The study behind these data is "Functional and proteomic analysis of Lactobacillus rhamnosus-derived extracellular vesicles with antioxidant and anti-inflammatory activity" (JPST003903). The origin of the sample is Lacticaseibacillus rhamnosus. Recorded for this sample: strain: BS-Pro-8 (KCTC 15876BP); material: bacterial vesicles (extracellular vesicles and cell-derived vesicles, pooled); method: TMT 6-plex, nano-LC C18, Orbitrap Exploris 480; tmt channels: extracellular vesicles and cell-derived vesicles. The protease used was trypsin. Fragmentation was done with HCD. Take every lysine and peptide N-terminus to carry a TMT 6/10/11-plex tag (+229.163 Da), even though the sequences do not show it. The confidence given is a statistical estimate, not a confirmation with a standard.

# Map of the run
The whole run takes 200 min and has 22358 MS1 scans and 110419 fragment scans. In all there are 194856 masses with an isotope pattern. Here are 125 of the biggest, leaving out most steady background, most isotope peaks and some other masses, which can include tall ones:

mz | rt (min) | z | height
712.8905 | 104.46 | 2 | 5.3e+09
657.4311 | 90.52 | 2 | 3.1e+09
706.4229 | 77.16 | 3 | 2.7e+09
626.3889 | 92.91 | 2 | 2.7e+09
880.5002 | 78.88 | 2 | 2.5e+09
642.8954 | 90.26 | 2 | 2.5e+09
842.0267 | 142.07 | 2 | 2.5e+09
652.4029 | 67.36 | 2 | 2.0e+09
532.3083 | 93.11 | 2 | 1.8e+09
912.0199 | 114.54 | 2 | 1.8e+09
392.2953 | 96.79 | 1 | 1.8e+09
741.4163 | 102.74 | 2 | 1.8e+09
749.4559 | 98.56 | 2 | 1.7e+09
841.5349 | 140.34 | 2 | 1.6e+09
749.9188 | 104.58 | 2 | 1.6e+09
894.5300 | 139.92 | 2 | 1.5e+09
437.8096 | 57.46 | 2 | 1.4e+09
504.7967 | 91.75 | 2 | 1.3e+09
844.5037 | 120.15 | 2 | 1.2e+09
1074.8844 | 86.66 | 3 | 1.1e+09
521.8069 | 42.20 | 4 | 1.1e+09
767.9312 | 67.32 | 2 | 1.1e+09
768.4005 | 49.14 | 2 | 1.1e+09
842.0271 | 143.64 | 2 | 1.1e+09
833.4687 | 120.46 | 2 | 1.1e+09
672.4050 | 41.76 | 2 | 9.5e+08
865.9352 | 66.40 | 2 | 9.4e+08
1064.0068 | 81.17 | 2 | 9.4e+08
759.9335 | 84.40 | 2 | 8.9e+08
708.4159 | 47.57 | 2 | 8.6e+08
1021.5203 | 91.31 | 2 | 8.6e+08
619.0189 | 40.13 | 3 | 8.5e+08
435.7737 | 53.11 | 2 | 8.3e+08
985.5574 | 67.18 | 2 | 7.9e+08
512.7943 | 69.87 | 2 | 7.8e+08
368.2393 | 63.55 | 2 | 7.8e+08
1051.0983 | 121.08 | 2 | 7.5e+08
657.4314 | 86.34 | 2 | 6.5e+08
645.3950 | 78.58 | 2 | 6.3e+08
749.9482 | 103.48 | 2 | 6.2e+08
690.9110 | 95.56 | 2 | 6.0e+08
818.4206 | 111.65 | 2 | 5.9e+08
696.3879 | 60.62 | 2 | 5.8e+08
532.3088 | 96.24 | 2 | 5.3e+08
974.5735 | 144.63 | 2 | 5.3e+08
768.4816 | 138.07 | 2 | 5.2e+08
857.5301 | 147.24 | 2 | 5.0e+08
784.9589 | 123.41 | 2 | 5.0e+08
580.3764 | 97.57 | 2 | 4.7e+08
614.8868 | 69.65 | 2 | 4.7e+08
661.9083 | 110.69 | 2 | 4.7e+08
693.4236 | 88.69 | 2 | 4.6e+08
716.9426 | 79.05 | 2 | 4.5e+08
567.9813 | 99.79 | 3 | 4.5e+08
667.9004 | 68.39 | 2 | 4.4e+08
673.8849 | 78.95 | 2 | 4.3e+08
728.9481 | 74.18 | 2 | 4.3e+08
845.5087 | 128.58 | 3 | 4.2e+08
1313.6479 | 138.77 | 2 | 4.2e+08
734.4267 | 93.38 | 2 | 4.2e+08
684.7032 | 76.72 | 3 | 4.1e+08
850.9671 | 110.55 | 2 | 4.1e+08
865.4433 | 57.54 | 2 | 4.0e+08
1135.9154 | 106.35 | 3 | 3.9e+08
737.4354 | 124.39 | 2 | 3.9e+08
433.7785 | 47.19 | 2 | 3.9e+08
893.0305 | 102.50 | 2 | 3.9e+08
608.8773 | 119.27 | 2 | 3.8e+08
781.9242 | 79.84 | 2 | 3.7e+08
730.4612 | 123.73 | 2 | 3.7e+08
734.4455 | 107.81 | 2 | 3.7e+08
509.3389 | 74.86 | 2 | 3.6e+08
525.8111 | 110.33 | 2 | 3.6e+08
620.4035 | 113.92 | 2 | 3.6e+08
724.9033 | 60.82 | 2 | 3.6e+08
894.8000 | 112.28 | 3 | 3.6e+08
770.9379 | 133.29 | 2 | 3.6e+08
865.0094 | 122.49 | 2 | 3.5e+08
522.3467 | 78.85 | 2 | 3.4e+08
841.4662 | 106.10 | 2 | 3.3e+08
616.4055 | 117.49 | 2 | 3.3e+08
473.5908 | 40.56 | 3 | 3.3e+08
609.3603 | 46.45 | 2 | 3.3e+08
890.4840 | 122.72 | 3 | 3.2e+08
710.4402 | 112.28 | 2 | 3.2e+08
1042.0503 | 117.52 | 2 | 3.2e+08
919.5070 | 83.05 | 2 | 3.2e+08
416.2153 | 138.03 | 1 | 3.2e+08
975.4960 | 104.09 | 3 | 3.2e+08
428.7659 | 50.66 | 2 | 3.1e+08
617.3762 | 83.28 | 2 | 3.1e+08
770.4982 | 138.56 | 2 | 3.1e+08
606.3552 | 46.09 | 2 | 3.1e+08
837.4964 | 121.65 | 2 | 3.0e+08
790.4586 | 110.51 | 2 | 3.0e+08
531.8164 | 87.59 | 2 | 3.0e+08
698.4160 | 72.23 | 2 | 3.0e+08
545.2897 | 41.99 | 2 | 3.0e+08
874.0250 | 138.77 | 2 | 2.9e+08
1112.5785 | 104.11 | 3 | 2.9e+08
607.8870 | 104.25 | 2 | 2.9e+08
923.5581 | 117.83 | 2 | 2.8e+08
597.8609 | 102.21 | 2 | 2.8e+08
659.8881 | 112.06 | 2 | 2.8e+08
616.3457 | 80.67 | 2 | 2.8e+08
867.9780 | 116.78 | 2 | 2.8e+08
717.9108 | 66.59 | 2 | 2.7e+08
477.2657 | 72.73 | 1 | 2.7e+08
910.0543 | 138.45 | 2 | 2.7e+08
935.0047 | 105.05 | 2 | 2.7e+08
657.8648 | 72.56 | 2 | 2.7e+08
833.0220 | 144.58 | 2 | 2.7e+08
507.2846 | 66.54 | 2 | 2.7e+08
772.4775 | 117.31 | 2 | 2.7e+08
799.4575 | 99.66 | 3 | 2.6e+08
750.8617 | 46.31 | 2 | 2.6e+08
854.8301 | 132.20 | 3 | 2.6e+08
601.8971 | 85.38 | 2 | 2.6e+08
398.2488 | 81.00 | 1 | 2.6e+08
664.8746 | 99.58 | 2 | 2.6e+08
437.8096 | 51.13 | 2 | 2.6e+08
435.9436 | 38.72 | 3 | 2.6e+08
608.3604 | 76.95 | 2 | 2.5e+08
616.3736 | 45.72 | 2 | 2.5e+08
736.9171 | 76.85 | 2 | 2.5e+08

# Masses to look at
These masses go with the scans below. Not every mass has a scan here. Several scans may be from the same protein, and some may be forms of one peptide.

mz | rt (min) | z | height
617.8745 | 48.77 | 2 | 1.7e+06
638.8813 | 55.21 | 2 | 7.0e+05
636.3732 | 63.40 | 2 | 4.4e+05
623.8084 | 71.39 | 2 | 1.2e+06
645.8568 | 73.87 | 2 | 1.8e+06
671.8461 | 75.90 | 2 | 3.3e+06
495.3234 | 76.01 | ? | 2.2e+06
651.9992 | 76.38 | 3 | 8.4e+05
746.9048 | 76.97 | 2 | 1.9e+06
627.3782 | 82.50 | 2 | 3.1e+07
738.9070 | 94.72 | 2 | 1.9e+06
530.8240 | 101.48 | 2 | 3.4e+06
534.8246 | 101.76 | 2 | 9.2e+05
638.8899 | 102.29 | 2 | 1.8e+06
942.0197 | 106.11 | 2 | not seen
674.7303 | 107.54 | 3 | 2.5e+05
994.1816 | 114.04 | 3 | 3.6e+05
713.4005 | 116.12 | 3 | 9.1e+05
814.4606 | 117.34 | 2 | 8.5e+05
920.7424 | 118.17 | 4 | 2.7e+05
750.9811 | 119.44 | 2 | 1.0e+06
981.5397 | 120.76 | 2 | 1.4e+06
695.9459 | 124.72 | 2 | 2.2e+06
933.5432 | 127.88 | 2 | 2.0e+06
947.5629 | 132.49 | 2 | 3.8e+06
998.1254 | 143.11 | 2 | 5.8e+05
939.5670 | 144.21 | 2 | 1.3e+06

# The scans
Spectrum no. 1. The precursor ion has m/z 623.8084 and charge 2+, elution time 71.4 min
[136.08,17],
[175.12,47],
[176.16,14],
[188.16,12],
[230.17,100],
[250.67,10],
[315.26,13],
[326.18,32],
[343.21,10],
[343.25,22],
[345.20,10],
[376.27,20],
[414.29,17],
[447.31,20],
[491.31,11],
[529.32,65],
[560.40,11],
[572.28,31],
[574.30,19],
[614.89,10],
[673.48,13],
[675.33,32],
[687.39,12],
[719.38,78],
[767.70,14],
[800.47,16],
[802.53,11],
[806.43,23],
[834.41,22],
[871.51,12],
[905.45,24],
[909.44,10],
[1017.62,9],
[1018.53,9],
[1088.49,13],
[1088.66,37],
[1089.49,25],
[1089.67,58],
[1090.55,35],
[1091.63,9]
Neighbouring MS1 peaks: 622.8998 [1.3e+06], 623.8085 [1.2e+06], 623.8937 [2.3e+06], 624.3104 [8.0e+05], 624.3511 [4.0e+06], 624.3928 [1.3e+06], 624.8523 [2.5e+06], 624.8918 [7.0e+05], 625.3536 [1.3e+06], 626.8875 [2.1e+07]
Fragment matches: y1 175.12, y4 572.28, b4 675.33, b6 909.44, Y immonium 136.08, cleaved tag 230.17
Putative peptide: MAQDFSYR
Match confidence: 0.90
Source protein: DNA gyrase subunit A (gyrA, A0AAX0K553)
Probable co-eluting peptide: SQELLAK (2+), giving y1 376.27, y2 447.31, y3 560.40, b3 574.30, y4 673.48, b4 687.39, b5 800.47, y5 802.53, b6 871.51

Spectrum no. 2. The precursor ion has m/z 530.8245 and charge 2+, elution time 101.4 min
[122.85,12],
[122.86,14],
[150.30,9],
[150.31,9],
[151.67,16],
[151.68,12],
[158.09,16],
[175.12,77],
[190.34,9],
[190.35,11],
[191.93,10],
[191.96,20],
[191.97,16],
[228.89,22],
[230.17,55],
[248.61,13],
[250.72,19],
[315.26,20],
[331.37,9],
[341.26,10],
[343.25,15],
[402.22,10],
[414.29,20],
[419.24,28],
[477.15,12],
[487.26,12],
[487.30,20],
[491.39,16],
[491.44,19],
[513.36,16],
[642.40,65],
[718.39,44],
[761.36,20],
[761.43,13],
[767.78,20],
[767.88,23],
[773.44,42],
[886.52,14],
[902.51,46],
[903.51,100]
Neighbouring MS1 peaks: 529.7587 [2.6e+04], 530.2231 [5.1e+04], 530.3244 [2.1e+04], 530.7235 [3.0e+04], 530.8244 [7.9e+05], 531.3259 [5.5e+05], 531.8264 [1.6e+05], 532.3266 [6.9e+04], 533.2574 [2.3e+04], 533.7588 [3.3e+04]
Fragment matches: y1 175.12, y3 419.24, y6 718.39, b1 343.25, b2 414.29, b3 513.36, b4 642.40, b5 773.44, b6 886.52, y1-NH3 158.09, y3-NH3 402.22, a1 315.26, cleaved tag 230.17
Putative peptide: IAVEMLR
Match confidence: 0.95
Source protein: DNA gyrase subunit A (gyrA, A0AAX0K553)

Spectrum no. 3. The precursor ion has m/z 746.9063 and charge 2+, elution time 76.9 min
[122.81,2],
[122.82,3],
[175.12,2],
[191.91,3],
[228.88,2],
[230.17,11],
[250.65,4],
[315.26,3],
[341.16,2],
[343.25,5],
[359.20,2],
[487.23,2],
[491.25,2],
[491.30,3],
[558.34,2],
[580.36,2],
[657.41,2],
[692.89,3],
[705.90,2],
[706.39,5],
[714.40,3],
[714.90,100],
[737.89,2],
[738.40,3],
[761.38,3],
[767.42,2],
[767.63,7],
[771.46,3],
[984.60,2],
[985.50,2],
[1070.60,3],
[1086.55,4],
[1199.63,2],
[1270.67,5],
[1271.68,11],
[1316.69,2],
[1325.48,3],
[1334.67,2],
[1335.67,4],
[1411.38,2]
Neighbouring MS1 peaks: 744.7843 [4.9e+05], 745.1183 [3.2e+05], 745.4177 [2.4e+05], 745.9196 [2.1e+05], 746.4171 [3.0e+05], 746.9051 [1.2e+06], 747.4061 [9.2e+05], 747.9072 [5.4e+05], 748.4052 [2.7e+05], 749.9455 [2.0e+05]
Fragment matches: y1 175.12, b1 343.25, b3 558.34, b4 657.41, b5 771.46, b8 1070.60, y3-CH4SO 359.20, y9-CH4SO 985.50, y10-CH4SO 1086.55, a1 315.26, precursor-CH4SO(2+) 714.90, precursor-H2O(2+) 737.89, cleaved tag 230.17
Putative peptide: ITNVNLGETM(ox)R
Match confidence: 0.90
Source protein: DNA gyrase subunit A (gyrA, A0AAX0K553)

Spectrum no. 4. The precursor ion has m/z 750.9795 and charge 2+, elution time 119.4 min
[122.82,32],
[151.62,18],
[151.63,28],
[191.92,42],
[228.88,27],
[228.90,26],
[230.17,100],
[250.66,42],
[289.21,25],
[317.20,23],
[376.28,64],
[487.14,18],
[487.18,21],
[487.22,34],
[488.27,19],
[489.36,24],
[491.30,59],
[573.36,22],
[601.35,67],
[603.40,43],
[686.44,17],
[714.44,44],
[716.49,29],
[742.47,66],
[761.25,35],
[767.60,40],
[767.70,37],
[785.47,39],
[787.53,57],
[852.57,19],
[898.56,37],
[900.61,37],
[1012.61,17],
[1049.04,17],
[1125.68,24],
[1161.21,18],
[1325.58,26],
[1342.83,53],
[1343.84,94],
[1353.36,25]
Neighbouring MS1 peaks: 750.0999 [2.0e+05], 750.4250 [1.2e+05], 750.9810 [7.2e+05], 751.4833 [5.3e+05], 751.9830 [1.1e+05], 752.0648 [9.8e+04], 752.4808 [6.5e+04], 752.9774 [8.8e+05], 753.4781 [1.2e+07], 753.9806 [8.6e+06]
Fragment matches: y1 376.28, y2 489.36, y3 603.40, y4 716.49, y5 787.53, y6 900.61, b1 317.20, b3 488.27, b4 601.35, b5 714.44, b6 785.47, b7 898.56, b8 1012.61, b9 1125.68, a1 289.21, a4 573.36, a5 686.44, precursor-NH3(2+) 742.47, cleaved tag 230.17
Putative peptide: SNGLIALNLK
Match confidence: 0.99
Source protein: DNA gyrase subunit A (gyrA, A0AAX0K553)

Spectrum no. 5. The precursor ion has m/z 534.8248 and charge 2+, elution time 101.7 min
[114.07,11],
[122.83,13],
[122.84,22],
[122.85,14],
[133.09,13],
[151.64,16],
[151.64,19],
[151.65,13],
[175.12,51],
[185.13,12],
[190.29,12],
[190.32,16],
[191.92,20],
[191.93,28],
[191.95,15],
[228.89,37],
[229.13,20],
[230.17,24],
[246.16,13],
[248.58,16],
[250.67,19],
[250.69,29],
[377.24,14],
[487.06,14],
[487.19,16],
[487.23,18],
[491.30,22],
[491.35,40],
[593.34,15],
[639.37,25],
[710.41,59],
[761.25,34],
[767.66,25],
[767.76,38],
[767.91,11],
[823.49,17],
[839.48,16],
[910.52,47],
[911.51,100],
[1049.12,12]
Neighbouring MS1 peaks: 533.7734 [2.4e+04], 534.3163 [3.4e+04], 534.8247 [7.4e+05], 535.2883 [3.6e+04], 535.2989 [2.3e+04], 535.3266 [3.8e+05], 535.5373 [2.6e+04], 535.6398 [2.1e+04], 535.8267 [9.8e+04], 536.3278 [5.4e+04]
Fragment matches: y1 175.12, y2 246.16, y5 593.34, b1 377.24, b3 639.37, b4 710.41, b5 823.49, y2-NH3 229.13, cleaved tag 230.17
Putative peptide: FVYALAR
Match confidence: 0.85
Source protein: Aminotransferase (BWR10_10320, A0AAX0K0E6)

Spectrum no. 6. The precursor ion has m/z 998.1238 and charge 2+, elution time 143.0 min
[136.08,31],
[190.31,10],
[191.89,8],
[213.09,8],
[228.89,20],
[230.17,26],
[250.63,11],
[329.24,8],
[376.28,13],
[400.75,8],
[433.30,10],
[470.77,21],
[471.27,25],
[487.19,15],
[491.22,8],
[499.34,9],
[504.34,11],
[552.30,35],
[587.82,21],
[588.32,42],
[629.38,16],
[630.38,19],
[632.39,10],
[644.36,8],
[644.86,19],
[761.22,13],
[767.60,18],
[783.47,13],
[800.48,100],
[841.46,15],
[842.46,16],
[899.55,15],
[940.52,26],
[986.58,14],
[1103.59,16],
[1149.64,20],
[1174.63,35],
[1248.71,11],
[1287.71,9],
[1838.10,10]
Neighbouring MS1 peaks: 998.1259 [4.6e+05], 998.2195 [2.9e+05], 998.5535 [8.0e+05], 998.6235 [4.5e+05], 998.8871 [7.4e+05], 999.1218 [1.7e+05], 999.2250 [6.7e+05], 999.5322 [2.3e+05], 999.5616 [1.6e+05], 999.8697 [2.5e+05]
Fragment matches: y1 376.28, y2 433.30, b1 329.24, b3 499.34, cleaved tag 230.17
Putative peptide: VGITAGPAAIIQQIGK
Match confidence: 0.90
Source protein: Aminotransferase (BWR10_10320, A0AAX0K0E6)

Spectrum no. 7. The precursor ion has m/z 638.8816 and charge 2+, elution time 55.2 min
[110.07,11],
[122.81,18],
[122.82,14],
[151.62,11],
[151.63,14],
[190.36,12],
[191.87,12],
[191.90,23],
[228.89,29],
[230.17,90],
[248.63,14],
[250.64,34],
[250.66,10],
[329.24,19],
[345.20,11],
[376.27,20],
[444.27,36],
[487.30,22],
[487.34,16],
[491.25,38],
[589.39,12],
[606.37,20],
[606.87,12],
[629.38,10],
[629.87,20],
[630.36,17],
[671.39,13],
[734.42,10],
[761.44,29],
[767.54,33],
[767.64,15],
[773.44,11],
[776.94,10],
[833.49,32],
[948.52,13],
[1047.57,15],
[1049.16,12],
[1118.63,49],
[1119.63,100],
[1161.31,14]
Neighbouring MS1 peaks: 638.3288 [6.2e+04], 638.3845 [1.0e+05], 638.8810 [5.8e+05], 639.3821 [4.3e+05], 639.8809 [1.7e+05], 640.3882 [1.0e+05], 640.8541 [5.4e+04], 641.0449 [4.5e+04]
Fragment matches: y1 376.27, y3 606.37, y4 734.42, y5 833.49, y6 948.52, b1 329.24, b2 444.27, b4 671.39, precursor-H2O(2+) 629.87, precursor-NH3(2+) 630.36, cleaved tag 230.17
Putative peptide: VDVQTEK
Match confidence: 0.85
Source protein: DNA gyrase subunit A (gyrA, A0AAX0K553)

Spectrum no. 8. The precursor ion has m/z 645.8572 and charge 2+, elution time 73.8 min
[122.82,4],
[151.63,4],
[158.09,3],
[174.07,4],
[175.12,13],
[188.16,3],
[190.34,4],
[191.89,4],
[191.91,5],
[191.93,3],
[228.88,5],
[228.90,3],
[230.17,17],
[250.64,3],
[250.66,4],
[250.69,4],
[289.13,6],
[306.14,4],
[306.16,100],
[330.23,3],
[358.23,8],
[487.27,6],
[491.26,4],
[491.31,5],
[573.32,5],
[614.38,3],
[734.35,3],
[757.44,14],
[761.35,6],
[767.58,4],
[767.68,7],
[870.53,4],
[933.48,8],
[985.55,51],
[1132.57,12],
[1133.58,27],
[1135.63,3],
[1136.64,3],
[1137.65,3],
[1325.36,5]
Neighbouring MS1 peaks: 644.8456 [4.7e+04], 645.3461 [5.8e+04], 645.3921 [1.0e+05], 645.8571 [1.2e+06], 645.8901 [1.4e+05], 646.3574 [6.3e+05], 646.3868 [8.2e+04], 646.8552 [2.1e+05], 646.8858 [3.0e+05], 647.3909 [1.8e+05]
Fragment matches: y1 175.12, y2 306.16, y8 933.48, b1 358.23, b3 573.32, b5 757.44, b6 870.53, b7 985.55, y1-NH3 158.09, y2-NH3 289.13, a1 330.23, cleaved tag 230.17
Putative peptide: QSQAILDMR
Match confidence: 0.85
Source protein: DNA gyrase subunit A (gyrA, A0AAX0K553)

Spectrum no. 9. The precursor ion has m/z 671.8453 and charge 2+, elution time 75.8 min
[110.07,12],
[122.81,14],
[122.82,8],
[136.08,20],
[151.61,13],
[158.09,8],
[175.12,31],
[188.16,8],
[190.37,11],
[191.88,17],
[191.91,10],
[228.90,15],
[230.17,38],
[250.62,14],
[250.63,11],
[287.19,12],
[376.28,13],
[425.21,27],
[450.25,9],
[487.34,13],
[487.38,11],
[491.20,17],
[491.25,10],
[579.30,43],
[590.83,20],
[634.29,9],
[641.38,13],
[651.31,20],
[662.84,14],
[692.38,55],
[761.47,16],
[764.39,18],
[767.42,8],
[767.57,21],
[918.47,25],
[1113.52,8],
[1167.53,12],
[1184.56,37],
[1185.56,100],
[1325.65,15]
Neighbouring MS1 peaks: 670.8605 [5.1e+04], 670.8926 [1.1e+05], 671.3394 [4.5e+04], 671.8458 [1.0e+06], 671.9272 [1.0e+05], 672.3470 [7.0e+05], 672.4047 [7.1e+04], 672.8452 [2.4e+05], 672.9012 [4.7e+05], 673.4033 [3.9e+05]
Fragment matches: y1 175.12, y3 425.21, y5 651.31, y6 764.39, b1 287.19, b2 450.25, b3 579.30, b4 692.38, b6 918.47, y1-NH3 158.09, y5-NH3 634.29, precursor-H2O(2+) 662.84, Y immonium 136.08, cleaved tag 230.17
Putative peptide: GYEIPEYSR
Match confidence: 0.99
Source protein: DNA gyrase subunit A (gyrA, A0AAX0K553)

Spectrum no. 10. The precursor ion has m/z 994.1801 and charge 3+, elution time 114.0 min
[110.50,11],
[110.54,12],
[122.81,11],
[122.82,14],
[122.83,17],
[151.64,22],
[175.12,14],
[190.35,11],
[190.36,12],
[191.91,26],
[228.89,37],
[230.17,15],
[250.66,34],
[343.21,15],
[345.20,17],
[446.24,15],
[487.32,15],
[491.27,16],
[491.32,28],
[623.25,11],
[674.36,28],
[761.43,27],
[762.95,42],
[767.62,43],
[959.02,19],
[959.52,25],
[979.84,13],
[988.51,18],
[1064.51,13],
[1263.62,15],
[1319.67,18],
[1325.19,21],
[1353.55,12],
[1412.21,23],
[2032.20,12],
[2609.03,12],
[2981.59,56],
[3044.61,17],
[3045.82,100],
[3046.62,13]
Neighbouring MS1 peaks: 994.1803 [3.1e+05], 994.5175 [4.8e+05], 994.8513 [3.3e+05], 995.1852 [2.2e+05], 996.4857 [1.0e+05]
Fragment matches: y1 175.12, y3 343.21, y12(2+) 762.95, y15(2+) 959.02, b1 345.20, b2 446.24, b4 674.36, b7 1064.51, b19(2+) 1319.67, precursor-NH3(3+) 988.51, cleaved tag 230.17, y15(2+) iso1 959.52
Putative peptide: DTIDFQDNYDGTEKEPVVLPAR
Match confidence: 0.90
Source protein: DNA gyrase subunit A (gyrA, A0AAX0K553)

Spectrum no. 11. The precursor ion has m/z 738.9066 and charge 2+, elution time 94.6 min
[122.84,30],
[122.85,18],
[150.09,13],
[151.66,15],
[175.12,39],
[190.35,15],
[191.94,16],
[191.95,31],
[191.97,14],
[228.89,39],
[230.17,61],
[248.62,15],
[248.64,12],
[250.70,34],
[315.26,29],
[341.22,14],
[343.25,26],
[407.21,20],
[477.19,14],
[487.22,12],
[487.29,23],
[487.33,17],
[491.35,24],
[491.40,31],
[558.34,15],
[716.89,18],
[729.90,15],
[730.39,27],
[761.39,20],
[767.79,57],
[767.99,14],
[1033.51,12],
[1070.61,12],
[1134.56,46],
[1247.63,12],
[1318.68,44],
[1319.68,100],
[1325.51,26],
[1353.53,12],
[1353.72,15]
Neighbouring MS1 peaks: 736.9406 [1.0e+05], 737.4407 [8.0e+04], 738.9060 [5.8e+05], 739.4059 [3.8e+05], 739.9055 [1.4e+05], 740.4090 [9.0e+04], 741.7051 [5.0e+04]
Relative to scan 3, the neutral mass is about 16.00 Da lighter. The peaks in common include scan 3's b1, b3, b8 and y1.
Fragment matches: y1 175.12, y3 407.21, y9 1033.51, y10 1134.56, b1 343.25, b3 558.34, b8 1070.61, a1 315.26, precursor-H2O(2+) 729.90, precursor-NH3(2+) 730.39, cleaved tag 230.17
Putative peptide: ITNVNLGETMR
Match confidence: 0.99
Source protein: DNA gyrase subunit A (gyrA, A0AAX0K553)

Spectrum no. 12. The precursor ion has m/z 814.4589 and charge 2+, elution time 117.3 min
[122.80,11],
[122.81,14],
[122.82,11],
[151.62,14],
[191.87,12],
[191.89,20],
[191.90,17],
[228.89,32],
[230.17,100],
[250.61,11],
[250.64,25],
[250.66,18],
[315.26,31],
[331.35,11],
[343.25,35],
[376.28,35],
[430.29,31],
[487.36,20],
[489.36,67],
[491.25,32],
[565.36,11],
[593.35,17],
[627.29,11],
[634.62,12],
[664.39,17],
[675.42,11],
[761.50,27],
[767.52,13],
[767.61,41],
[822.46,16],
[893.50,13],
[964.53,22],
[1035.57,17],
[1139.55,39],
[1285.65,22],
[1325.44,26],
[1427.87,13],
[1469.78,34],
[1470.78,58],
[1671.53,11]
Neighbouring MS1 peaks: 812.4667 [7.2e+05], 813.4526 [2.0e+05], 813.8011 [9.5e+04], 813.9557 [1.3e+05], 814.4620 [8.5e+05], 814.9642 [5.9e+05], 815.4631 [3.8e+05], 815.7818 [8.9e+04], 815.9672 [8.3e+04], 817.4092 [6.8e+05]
Fragment matches: y1 376.28, y2 489.36, y4 675.42, y6 893.50, y7 964.53, y8 1035.57, y10 1285.65, b1 343.25, b2 430.29, b3 593.35, b4 664.39, b6 822.46, b9 1139.55, a1 315.26, a3 565.36, cleaved tag 230.17
Putative peptide: ISYAASMADLK
Match confidence: 0.99
Source protein: Aminotransferase (BWR10_10320, A0AAX0K0E6)

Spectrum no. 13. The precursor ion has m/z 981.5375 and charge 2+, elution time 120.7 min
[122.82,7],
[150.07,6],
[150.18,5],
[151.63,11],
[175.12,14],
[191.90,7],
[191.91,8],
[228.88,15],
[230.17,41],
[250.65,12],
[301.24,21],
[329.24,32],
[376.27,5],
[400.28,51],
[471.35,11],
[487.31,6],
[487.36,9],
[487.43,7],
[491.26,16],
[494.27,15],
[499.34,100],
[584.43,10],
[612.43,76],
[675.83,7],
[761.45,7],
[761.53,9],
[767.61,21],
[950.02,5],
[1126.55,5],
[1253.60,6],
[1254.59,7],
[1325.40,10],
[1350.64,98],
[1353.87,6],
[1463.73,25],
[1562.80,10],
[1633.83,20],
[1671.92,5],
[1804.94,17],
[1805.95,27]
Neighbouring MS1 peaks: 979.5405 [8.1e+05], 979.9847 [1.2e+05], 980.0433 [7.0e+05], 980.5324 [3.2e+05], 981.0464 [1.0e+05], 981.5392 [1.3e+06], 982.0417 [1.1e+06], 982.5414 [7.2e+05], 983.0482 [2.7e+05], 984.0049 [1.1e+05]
Fragment matches: y1 175.12, y4 494.27, y13 1253.60, y14 1350.64, y14(2+) 675.83, y15 1463.73, y16 1562.80, y17 1633.83, b1 329.24, b2 400.28, b3 499.34, b4 612.43, a1 301.24, a3 471.35, a4 584.43, cleaved tag 230.17
Putative peptide: VAVIPGASFGPGGEGYVR
Match confidence: 0.90
Source protein: Aminotransferase (BWR10_10320, A0AAX0K0E6)

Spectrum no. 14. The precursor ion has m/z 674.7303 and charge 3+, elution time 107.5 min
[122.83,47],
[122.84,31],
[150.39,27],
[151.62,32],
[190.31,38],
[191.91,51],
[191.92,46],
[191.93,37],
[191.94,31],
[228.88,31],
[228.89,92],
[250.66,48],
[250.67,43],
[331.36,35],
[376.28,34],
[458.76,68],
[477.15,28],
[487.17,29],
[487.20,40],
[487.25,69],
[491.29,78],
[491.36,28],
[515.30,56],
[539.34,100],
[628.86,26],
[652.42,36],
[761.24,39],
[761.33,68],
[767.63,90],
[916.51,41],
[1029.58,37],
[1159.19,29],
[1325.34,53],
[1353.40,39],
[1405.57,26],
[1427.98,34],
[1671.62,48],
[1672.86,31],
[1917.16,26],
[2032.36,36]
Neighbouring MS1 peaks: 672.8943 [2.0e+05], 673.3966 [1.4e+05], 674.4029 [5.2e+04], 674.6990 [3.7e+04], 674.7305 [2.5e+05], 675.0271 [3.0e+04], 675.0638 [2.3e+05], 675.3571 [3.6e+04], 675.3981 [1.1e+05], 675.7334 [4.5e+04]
Fragment matches: y1 376.28, y2 539.34, y3 652.42, b7 916.51, b7(2+) 458.76, b8 1029.58, b8(2+) 515.30, b10(2+) 628.86
Putative peptide: RDASASVILNNLYK
Match confidence: 0.90
Source protein: DNA gyrase subunit A (gyrA, A0AAX0K553)

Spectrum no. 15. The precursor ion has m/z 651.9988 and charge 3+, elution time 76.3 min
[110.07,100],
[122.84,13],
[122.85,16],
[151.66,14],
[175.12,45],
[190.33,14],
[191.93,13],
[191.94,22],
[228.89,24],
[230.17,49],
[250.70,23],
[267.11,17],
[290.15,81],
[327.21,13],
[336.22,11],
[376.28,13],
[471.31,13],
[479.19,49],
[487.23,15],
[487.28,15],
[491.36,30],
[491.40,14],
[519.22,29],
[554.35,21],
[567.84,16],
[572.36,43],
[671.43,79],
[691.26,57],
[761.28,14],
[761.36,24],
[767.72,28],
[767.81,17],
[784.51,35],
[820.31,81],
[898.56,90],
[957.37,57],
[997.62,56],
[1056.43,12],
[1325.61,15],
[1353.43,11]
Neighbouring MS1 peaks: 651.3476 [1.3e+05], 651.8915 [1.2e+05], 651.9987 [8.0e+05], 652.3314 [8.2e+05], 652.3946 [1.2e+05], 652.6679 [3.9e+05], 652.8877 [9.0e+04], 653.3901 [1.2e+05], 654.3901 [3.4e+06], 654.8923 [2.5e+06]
Fragment matches: y1 175.12, y2 290.15, y4 519.22, y6 691.26, y7 820.31, y8 957.37, y8(2+) 479.19, y9 1056.43, b2 471.31, b3 572.36, b4 671.43, b5 784.51, b6 898.56, b7 997.62, b8(2+) 567.84, b3-H2O 554.35, int HE 267.11, H immonium 110.07, cleaved tag 230.17
Putative peptide: IQTVINVHEGDNDDR
Match confidence: 0.99
Source protein: DNA gyrase subunit A (gyrA, A0AAX0K553)

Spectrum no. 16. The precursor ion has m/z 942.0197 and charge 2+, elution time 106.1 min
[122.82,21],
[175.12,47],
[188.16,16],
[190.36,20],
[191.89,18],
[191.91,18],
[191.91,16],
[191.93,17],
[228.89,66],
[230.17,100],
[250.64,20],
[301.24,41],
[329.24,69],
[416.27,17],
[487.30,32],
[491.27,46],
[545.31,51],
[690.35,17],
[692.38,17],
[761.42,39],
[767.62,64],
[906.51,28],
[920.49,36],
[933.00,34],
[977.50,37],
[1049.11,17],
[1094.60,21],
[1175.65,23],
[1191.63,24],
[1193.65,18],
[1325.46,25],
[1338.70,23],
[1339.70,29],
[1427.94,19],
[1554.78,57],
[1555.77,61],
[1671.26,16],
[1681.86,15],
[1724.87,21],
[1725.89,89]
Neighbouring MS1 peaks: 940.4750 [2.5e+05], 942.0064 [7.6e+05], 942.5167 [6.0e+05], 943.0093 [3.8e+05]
Fragment matches: y1 175.12, y6 690.35, y9 977.50, y11 1191.63, y12 1338.70, y14 1554.78, b1 329.24, b2 416.27, b3 545.31, b4 692.38, b6 906.51, b8 1094.60, b9 1193.65, b9-H2O 1175.65, a1 301.24, precursor-H2O(2+) 933.00, cleaved tag 230.17, y12 iso1 1339.70
Putative peptide: VSEFTITSVTTNAQR
Match confidence: 0.90
Source protein: Aminotransferase (BWR10_10320, A0AAX0K0E6)

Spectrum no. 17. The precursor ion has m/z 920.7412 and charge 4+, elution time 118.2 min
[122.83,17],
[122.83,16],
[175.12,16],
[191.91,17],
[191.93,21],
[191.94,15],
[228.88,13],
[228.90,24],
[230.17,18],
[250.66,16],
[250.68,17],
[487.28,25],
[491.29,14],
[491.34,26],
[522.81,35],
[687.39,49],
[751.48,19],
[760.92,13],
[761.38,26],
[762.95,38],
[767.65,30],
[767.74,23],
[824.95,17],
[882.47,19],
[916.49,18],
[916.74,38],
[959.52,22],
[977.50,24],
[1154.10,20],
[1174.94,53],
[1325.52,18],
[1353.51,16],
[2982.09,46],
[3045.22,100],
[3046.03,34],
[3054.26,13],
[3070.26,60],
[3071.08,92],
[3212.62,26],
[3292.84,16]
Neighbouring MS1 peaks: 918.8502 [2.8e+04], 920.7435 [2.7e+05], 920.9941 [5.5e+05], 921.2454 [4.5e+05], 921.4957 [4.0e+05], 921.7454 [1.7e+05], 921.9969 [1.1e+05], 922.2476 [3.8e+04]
Fragment matches: y1 175.12, y7 751.48, y12(2+) 762.95, y18(2+) 1154.10, b5(2+) 522.81, b8(2+) 687.39, b9(2+) 760.92, b10(2+) 824.95, b11(2+) 882.47, precursor-NH3(4+) 916.49, cleaved tag 230.17, precursor-NH3(4+) iso1 916.74
Putative peptide: DINKDTIDFQDNYDGTEKEPVVLPAR
Match confidence: 0.90
Source protein: DNA gyrase subunit A (gyrA, A0AAX0K553)

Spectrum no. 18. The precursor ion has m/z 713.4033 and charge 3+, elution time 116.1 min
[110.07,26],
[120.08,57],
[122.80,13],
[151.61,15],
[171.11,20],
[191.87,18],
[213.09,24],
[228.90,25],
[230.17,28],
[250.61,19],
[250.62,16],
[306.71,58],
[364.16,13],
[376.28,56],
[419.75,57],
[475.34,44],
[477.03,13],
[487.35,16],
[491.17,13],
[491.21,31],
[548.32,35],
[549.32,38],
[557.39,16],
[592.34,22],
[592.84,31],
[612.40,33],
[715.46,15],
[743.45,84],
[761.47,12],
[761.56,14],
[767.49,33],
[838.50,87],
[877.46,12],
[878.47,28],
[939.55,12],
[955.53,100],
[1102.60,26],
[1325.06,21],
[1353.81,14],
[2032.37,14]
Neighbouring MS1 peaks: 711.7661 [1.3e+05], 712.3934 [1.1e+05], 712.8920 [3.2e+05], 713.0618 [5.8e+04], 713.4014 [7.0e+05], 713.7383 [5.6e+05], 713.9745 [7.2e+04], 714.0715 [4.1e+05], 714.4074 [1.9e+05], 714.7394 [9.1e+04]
Fragment matches: y1 376.28, y2 475.34, y3 612.40, y3(2+) 306.71, y5 838.50, y5(2+) 419.75, y6 939.55, y8(2+) 592.34, b3 557.39, b5 743.45, b7 955.53, b8 1102.60, a5 715.46, int LG 171.11, int PD 213.09, int PEH 364.16, H immonium 110.07, F immonium 120.08, cleaved tag 230.17, y8(2+) iso1 592.84
Putative peptide: LTLGEPDFPTPEHVK
Match confidence: 0.99
Source protein: Aminotransferase (BWR10_10320, A0AAX0K0E6)

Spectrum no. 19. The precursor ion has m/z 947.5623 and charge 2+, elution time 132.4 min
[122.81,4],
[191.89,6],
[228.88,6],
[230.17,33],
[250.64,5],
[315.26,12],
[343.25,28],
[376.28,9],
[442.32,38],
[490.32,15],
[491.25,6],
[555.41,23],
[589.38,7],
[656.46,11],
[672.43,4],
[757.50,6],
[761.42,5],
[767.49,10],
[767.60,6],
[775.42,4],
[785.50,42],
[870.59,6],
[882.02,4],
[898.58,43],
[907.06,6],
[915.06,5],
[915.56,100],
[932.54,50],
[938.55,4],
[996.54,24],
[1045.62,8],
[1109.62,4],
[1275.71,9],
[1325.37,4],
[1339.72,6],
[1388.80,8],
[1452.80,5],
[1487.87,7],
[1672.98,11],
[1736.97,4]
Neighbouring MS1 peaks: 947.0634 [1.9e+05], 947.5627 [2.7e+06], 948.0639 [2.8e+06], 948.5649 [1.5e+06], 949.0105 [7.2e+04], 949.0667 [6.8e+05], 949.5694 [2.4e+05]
Fragment matches: y1 376.28, y2 490.32, y3 589.38, y6 996.54, y7 1109.62, y9 1339.72, y10 1452.80, b1 343.25, b2 442.32, b3 555.41, b4 656.46, b5 785.50, b6 898.58, y4-CH4SO 672.43, y6-CH4SO 932.54, y7-CH4SO 1045.62, y9-CH4SO 1275.71, y10-CH4SO 1388.80, y11-CH4SO 1487.87, b5-H2O 767.49, a1 315.26, a5 757.50, a6 870.59, precursor-CH4SO(2+) 915.56, precursor-H2O(2+) 938.55, cleaved tag 230.17
Putative peptide: IVITEIPYM(ox)VNK
Match confidence: 0.99
Source protein: DNA gyrase subunit A (gyrA, A0AAX0K553)

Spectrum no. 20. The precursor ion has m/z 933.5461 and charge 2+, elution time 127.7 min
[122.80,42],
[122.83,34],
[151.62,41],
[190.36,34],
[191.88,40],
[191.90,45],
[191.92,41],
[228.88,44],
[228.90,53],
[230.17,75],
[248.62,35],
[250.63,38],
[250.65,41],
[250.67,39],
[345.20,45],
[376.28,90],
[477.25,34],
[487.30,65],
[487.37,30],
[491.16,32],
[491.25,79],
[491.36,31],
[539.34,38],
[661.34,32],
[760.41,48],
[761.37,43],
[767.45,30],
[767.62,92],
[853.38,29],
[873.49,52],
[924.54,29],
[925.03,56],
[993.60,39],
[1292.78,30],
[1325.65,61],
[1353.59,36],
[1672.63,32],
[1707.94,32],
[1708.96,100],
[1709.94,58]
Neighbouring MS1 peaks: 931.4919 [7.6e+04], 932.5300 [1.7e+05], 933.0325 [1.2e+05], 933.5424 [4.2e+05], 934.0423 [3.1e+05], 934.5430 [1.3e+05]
Against scan 14, this peptide measures about 156.09 Da lighter. Recurring here: that scan's y1 and y2. Moved by the same mass: scan 14's b7 to 760.41 (b6 here), b8 to 873.49 (b7 here).
Fragment matches: y1 376.28, y2 539.34, y6 993.60, y9 1292.78, b1 345.20, b5 661.34, b6 760.41, b7 873.49, precursor-H2O(2+) 924.54, precursor-NH3(2+) 925.03, cleaved tag 230.17
Putative peptide: DASASVILNNLYK
Match confidence: 0.99
Source protein: DNA gyrase subunit A (gyrA, A0AAX0K553)

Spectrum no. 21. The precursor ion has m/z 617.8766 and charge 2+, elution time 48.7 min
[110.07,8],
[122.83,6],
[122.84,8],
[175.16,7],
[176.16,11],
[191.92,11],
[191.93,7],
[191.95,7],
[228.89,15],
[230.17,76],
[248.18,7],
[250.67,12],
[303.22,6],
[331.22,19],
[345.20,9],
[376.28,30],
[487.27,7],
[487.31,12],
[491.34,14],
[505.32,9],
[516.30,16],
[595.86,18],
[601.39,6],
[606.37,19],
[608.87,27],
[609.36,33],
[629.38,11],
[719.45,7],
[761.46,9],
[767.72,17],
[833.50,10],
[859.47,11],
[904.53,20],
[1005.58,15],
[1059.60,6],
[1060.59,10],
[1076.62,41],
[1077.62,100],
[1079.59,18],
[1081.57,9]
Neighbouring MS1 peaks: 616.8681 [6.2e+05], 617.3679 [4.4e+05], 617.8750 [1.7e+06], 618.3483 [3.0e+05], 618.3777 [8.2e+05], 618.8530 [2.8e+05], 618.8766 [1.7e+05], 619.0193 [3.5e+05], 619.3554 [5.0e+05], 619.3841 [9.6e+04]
Fragment matches: y1 376.28, y2 505.32, y3 606.37, y4 719.45, y5 833.50, y6 904.53, b1 331.22, b3 516.30, b4 629.38, b6 859.47, y2-H2O 487.31, a1 303.22, a4 601.39, precursor-H2O(2+) 608.87, precursor-NH3(2+) 609.36, cleaved tag 230.17
Putative peptide: TANITEK
Match confidence: 0.99
Source protein: DNA gyrase subunit A (gyrA, A0AAX0K553)

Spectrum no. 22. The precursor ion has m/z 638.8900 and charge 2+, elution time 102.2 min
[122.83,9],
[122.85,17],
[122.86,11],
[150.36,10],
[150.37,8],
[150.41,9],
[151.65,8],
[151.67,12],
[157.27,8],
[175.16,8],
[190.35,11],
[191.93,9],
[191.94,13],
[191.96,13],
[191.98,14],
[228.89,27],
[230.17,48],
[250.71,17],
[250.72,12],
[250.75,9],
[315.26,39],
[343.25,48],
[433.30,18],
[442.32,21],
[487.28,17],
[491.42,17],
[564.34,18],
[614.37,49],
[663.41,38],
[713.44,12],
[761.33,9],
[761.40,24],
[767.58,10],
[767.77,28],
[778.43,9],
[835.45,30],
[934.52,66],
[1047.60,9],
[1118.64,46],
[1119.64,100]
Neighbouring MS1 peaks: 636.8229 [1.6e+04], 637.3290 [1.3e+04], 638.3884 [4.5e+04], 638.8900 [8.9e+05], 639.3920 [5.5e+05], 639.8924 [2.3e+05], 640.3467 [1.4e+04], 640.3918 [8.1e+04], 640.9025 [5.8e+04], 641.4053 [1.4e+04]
Fragment matches: y2 433.30, y3 564.34, y4 663.41, y5 778.43, y6 835.45, y7 934.52, b1 343.25, b2 442.32, b4 614.37, b5 713.44, y5-NH3 761.40, a1 315.26, cleaved tag 230.17
Putative peptide: IVGDVMGK
Match confidence: 0.99
Source protein: DNA gyrase subunit A (gyrA, A0AAX0K553)

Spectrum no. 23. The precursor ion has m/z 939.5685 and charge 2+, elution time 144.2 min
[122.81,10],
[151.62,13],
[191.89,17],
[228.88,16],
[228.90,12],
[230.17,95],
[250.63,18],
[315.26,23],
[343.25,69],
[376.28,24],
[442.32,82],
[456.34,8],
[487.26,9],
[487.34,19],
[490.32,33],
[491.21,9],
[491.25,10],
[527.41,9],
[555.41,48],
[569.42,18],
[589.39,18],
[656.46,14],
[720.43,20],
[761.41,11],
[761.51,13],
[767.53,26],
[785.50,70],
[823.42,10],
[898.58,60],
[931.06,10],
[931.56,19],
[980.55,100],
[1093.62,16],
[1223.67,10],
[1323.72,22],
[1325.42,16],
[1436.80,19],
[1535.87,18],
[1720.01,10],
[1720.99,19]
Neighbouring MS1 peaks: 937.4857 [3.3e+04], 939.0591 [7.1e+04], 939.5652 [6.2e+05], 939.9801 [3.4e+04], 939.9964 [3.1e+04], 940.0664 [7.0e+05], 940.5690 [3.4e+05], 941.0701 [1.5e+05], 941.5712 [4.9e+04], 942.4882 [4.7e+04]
Against scan 19, the neutral mass is about 15.99 Da lighter. Shared peaks include that scan's b2, b3, b4, b5, b6, y1, y2 and y3. Shifted by that mass: that scan's y6 to 980.55, y7 to 1093.62, y9 to 1323.72, y10 to 1436.80.
Fragment matches: y1 376.28, y2 490.32, y3 589.39, y4 720.43, y6 980.55, y7 1093.62, y9 1323.72, y10 1436.80, y11 1535.87, b1 343.25, b2 442.32, b3 555.41, b4 656.46, b5 785.50, b6 898.58, a1 315.26, a3 527.41, precursor-NH3(2+) 931.06, cleaved tag 230.17, precursor-NH3(2+) iso1 931.56
Putative peptide: IVITEIPYMVNK
Match confidence: 0.99
Source protein: DNA gyrase subunit A (gyrA, A0AAX0K553)

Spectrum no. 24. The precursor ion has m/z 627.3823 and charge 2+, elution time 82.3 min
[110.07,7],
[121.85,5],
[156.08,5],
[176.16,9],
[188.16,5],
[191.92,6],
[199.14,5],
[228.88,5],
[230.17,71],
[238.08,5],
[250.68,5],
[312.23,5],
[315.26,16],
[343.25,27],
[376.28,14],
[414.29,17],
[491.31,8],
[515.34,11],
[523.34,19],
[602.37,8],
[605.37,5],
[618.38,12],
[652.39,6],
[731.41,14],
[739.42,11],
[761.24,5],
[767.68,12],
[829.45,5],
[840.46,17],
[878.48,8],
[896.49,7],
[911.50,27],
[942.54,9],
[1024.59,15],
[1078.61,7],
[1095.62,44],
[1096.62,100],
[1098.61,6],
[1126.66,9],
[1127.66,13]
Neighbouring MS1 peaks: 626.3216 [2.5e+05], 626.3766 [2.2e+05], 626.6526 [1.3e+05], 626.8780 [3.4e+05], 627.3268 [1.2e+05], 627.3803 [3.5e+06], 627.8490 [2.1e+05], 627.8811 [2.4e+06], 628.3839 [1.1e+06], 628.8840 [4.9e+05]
Fragment matches: y1 376.28, y2 523.34, y3 652.39, y4 739.42, y5 840.46, y6 911.50, b1 343.25, b2 414.29, b3 515.34, b4 602.37, b5 731.41, b6 878.48, a1 315.26, precursor-H2O(2+) 618.38, cleaved tag 230.17
Putative peptide: LATSEFK
Match confidence: 0.99
Source protein: DNA gyrase subunit A (gyrA, A0AAX0K553)

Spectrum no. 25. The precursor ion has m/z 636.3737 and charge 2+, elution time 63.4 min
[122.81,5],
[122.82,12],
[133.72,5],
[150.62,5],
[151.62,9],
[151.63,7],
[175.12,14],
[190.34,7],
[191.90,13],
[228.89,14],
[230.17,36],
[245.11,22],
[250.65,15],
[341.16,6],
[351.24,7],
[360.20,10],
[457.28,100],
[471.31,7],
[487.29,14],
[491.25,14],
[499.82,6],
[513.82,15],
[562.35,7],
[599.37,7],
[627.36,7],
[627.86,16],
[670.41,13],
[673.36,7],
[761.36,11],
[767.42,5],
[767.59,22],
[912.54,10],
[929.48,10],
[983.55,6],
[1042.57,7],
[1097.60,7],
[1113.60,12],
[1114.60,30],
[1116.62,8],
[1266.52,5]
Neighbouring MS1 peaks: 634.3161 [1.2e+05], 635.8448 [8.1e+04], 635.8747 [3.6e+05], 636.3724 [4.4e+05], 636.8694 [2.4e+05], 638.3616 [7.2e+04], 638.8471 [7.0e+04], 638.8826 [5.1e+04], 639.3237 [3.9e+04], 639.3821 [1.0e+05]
Fragment matches: y1 175.12, y3 360.20, y6 673.36, y8 929.48, b2 471.31, b3 599.37, b4 670.41, b6 912.54, b8 1097.60, precursor-H2O(2+) 627.36, precursor-NH3(2+) 627.86, cleaved tag 230.17
Putative peptide: LQQAIEANR
Match confidence: 0.90
Source protein: Aminotransferase (BWR10_10320, A0AAX0K0E6)

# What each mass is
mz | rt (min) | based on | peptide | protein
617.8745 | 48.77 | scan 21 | TANITEK | gyrA
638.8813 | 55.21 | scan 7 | VDVQTEK | gyrA
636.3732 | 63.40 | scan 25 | LQQAIEANR | Aminotransferase (A0AAX0K0E6)
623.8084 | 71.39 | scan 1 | MAQDFSYR | gyrA
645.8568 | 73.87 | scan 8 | QSQAILDMR | gyrA
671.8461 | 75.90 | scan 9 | GYEIPEYSR | gyrA
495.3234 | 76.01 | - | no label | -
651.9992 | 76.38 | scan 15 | IQTVINVHEGDNDDR | gyrA
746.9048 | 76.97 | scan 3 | ITNVNLGETM(ox)R | gyrA
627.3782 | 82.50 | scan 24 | LATSEFK | gyrA
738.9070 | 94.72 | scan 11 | ITNVNLGETMR | gyrA
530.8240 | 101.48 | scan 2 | IAVEMLR | gyrA
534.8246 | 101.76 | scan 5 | FVYALAR | Aminotransferase (A0AAX0K0E6)
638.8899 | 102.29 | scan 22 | IVGDVMGK | gyrA
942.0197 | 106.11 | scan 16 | VSEFTITSVTTNAQR | Aminotransferase (A0AAX0K0E6)
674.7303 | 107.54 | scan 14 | RDASASVILNNLYK | gyrA
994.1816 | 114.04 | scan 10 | DTIDFQDNYDGTEKEPVVLPAR | gyrA
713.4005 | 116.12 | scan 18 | LTLGEPDFPTPEHVK | Aminotransferase (A0AAX0K0E6)
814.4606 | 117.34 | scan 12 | ISYAASMADLK | Aminotransferase (A0AAX0K0E6)
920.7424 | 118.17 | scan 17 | DINKDTIDFQDNYDGTEKEPVVLPAR | gyrA
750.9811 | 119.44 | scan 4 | SNGLIALNLK | gyrA
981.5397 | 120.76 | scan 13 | VAVIPGASFGPGGEGYVR | Aminotransferase (A0AAX0K0E6)
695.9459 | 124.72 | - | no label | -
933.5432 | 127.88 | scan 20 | DASASVILNNLYK | gyrA
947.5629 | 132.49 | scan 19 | IVITEIPYM(ox)VNK | gyrA
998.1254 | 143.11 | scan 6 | VGITAGPAAIIQQIGK | Aminotransferase (A0AAX0K0E6)
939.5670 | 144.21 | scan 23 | IVITEIPYMVNK | gyrA

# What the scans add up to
- Scans 1, 2, 3, 4, 7, 8, 9, 10, 11, 14, 15, 17, 19, 20, 21, 22, 23 and 24: 16 peptides of DNA gyrase subunit A (gyrA, A0AAX0K553). These scans cover residues 9-19, 70-77, 93-100, 131-163, 247-253, 259-270, 309-322, 420-428, 519-525, 571-579, 598-612, 636-645 and 741-747 of its 870 residues.
- Scans 5, 6, 12, 13, 16, 18 and 25: 7 peptides of Aminotransferase (BWR10_10320, A0AAX0K0E6). These scans cover residues 35-49, 156-164, 245-275, 336-342 and 346-374 of its 387 residues.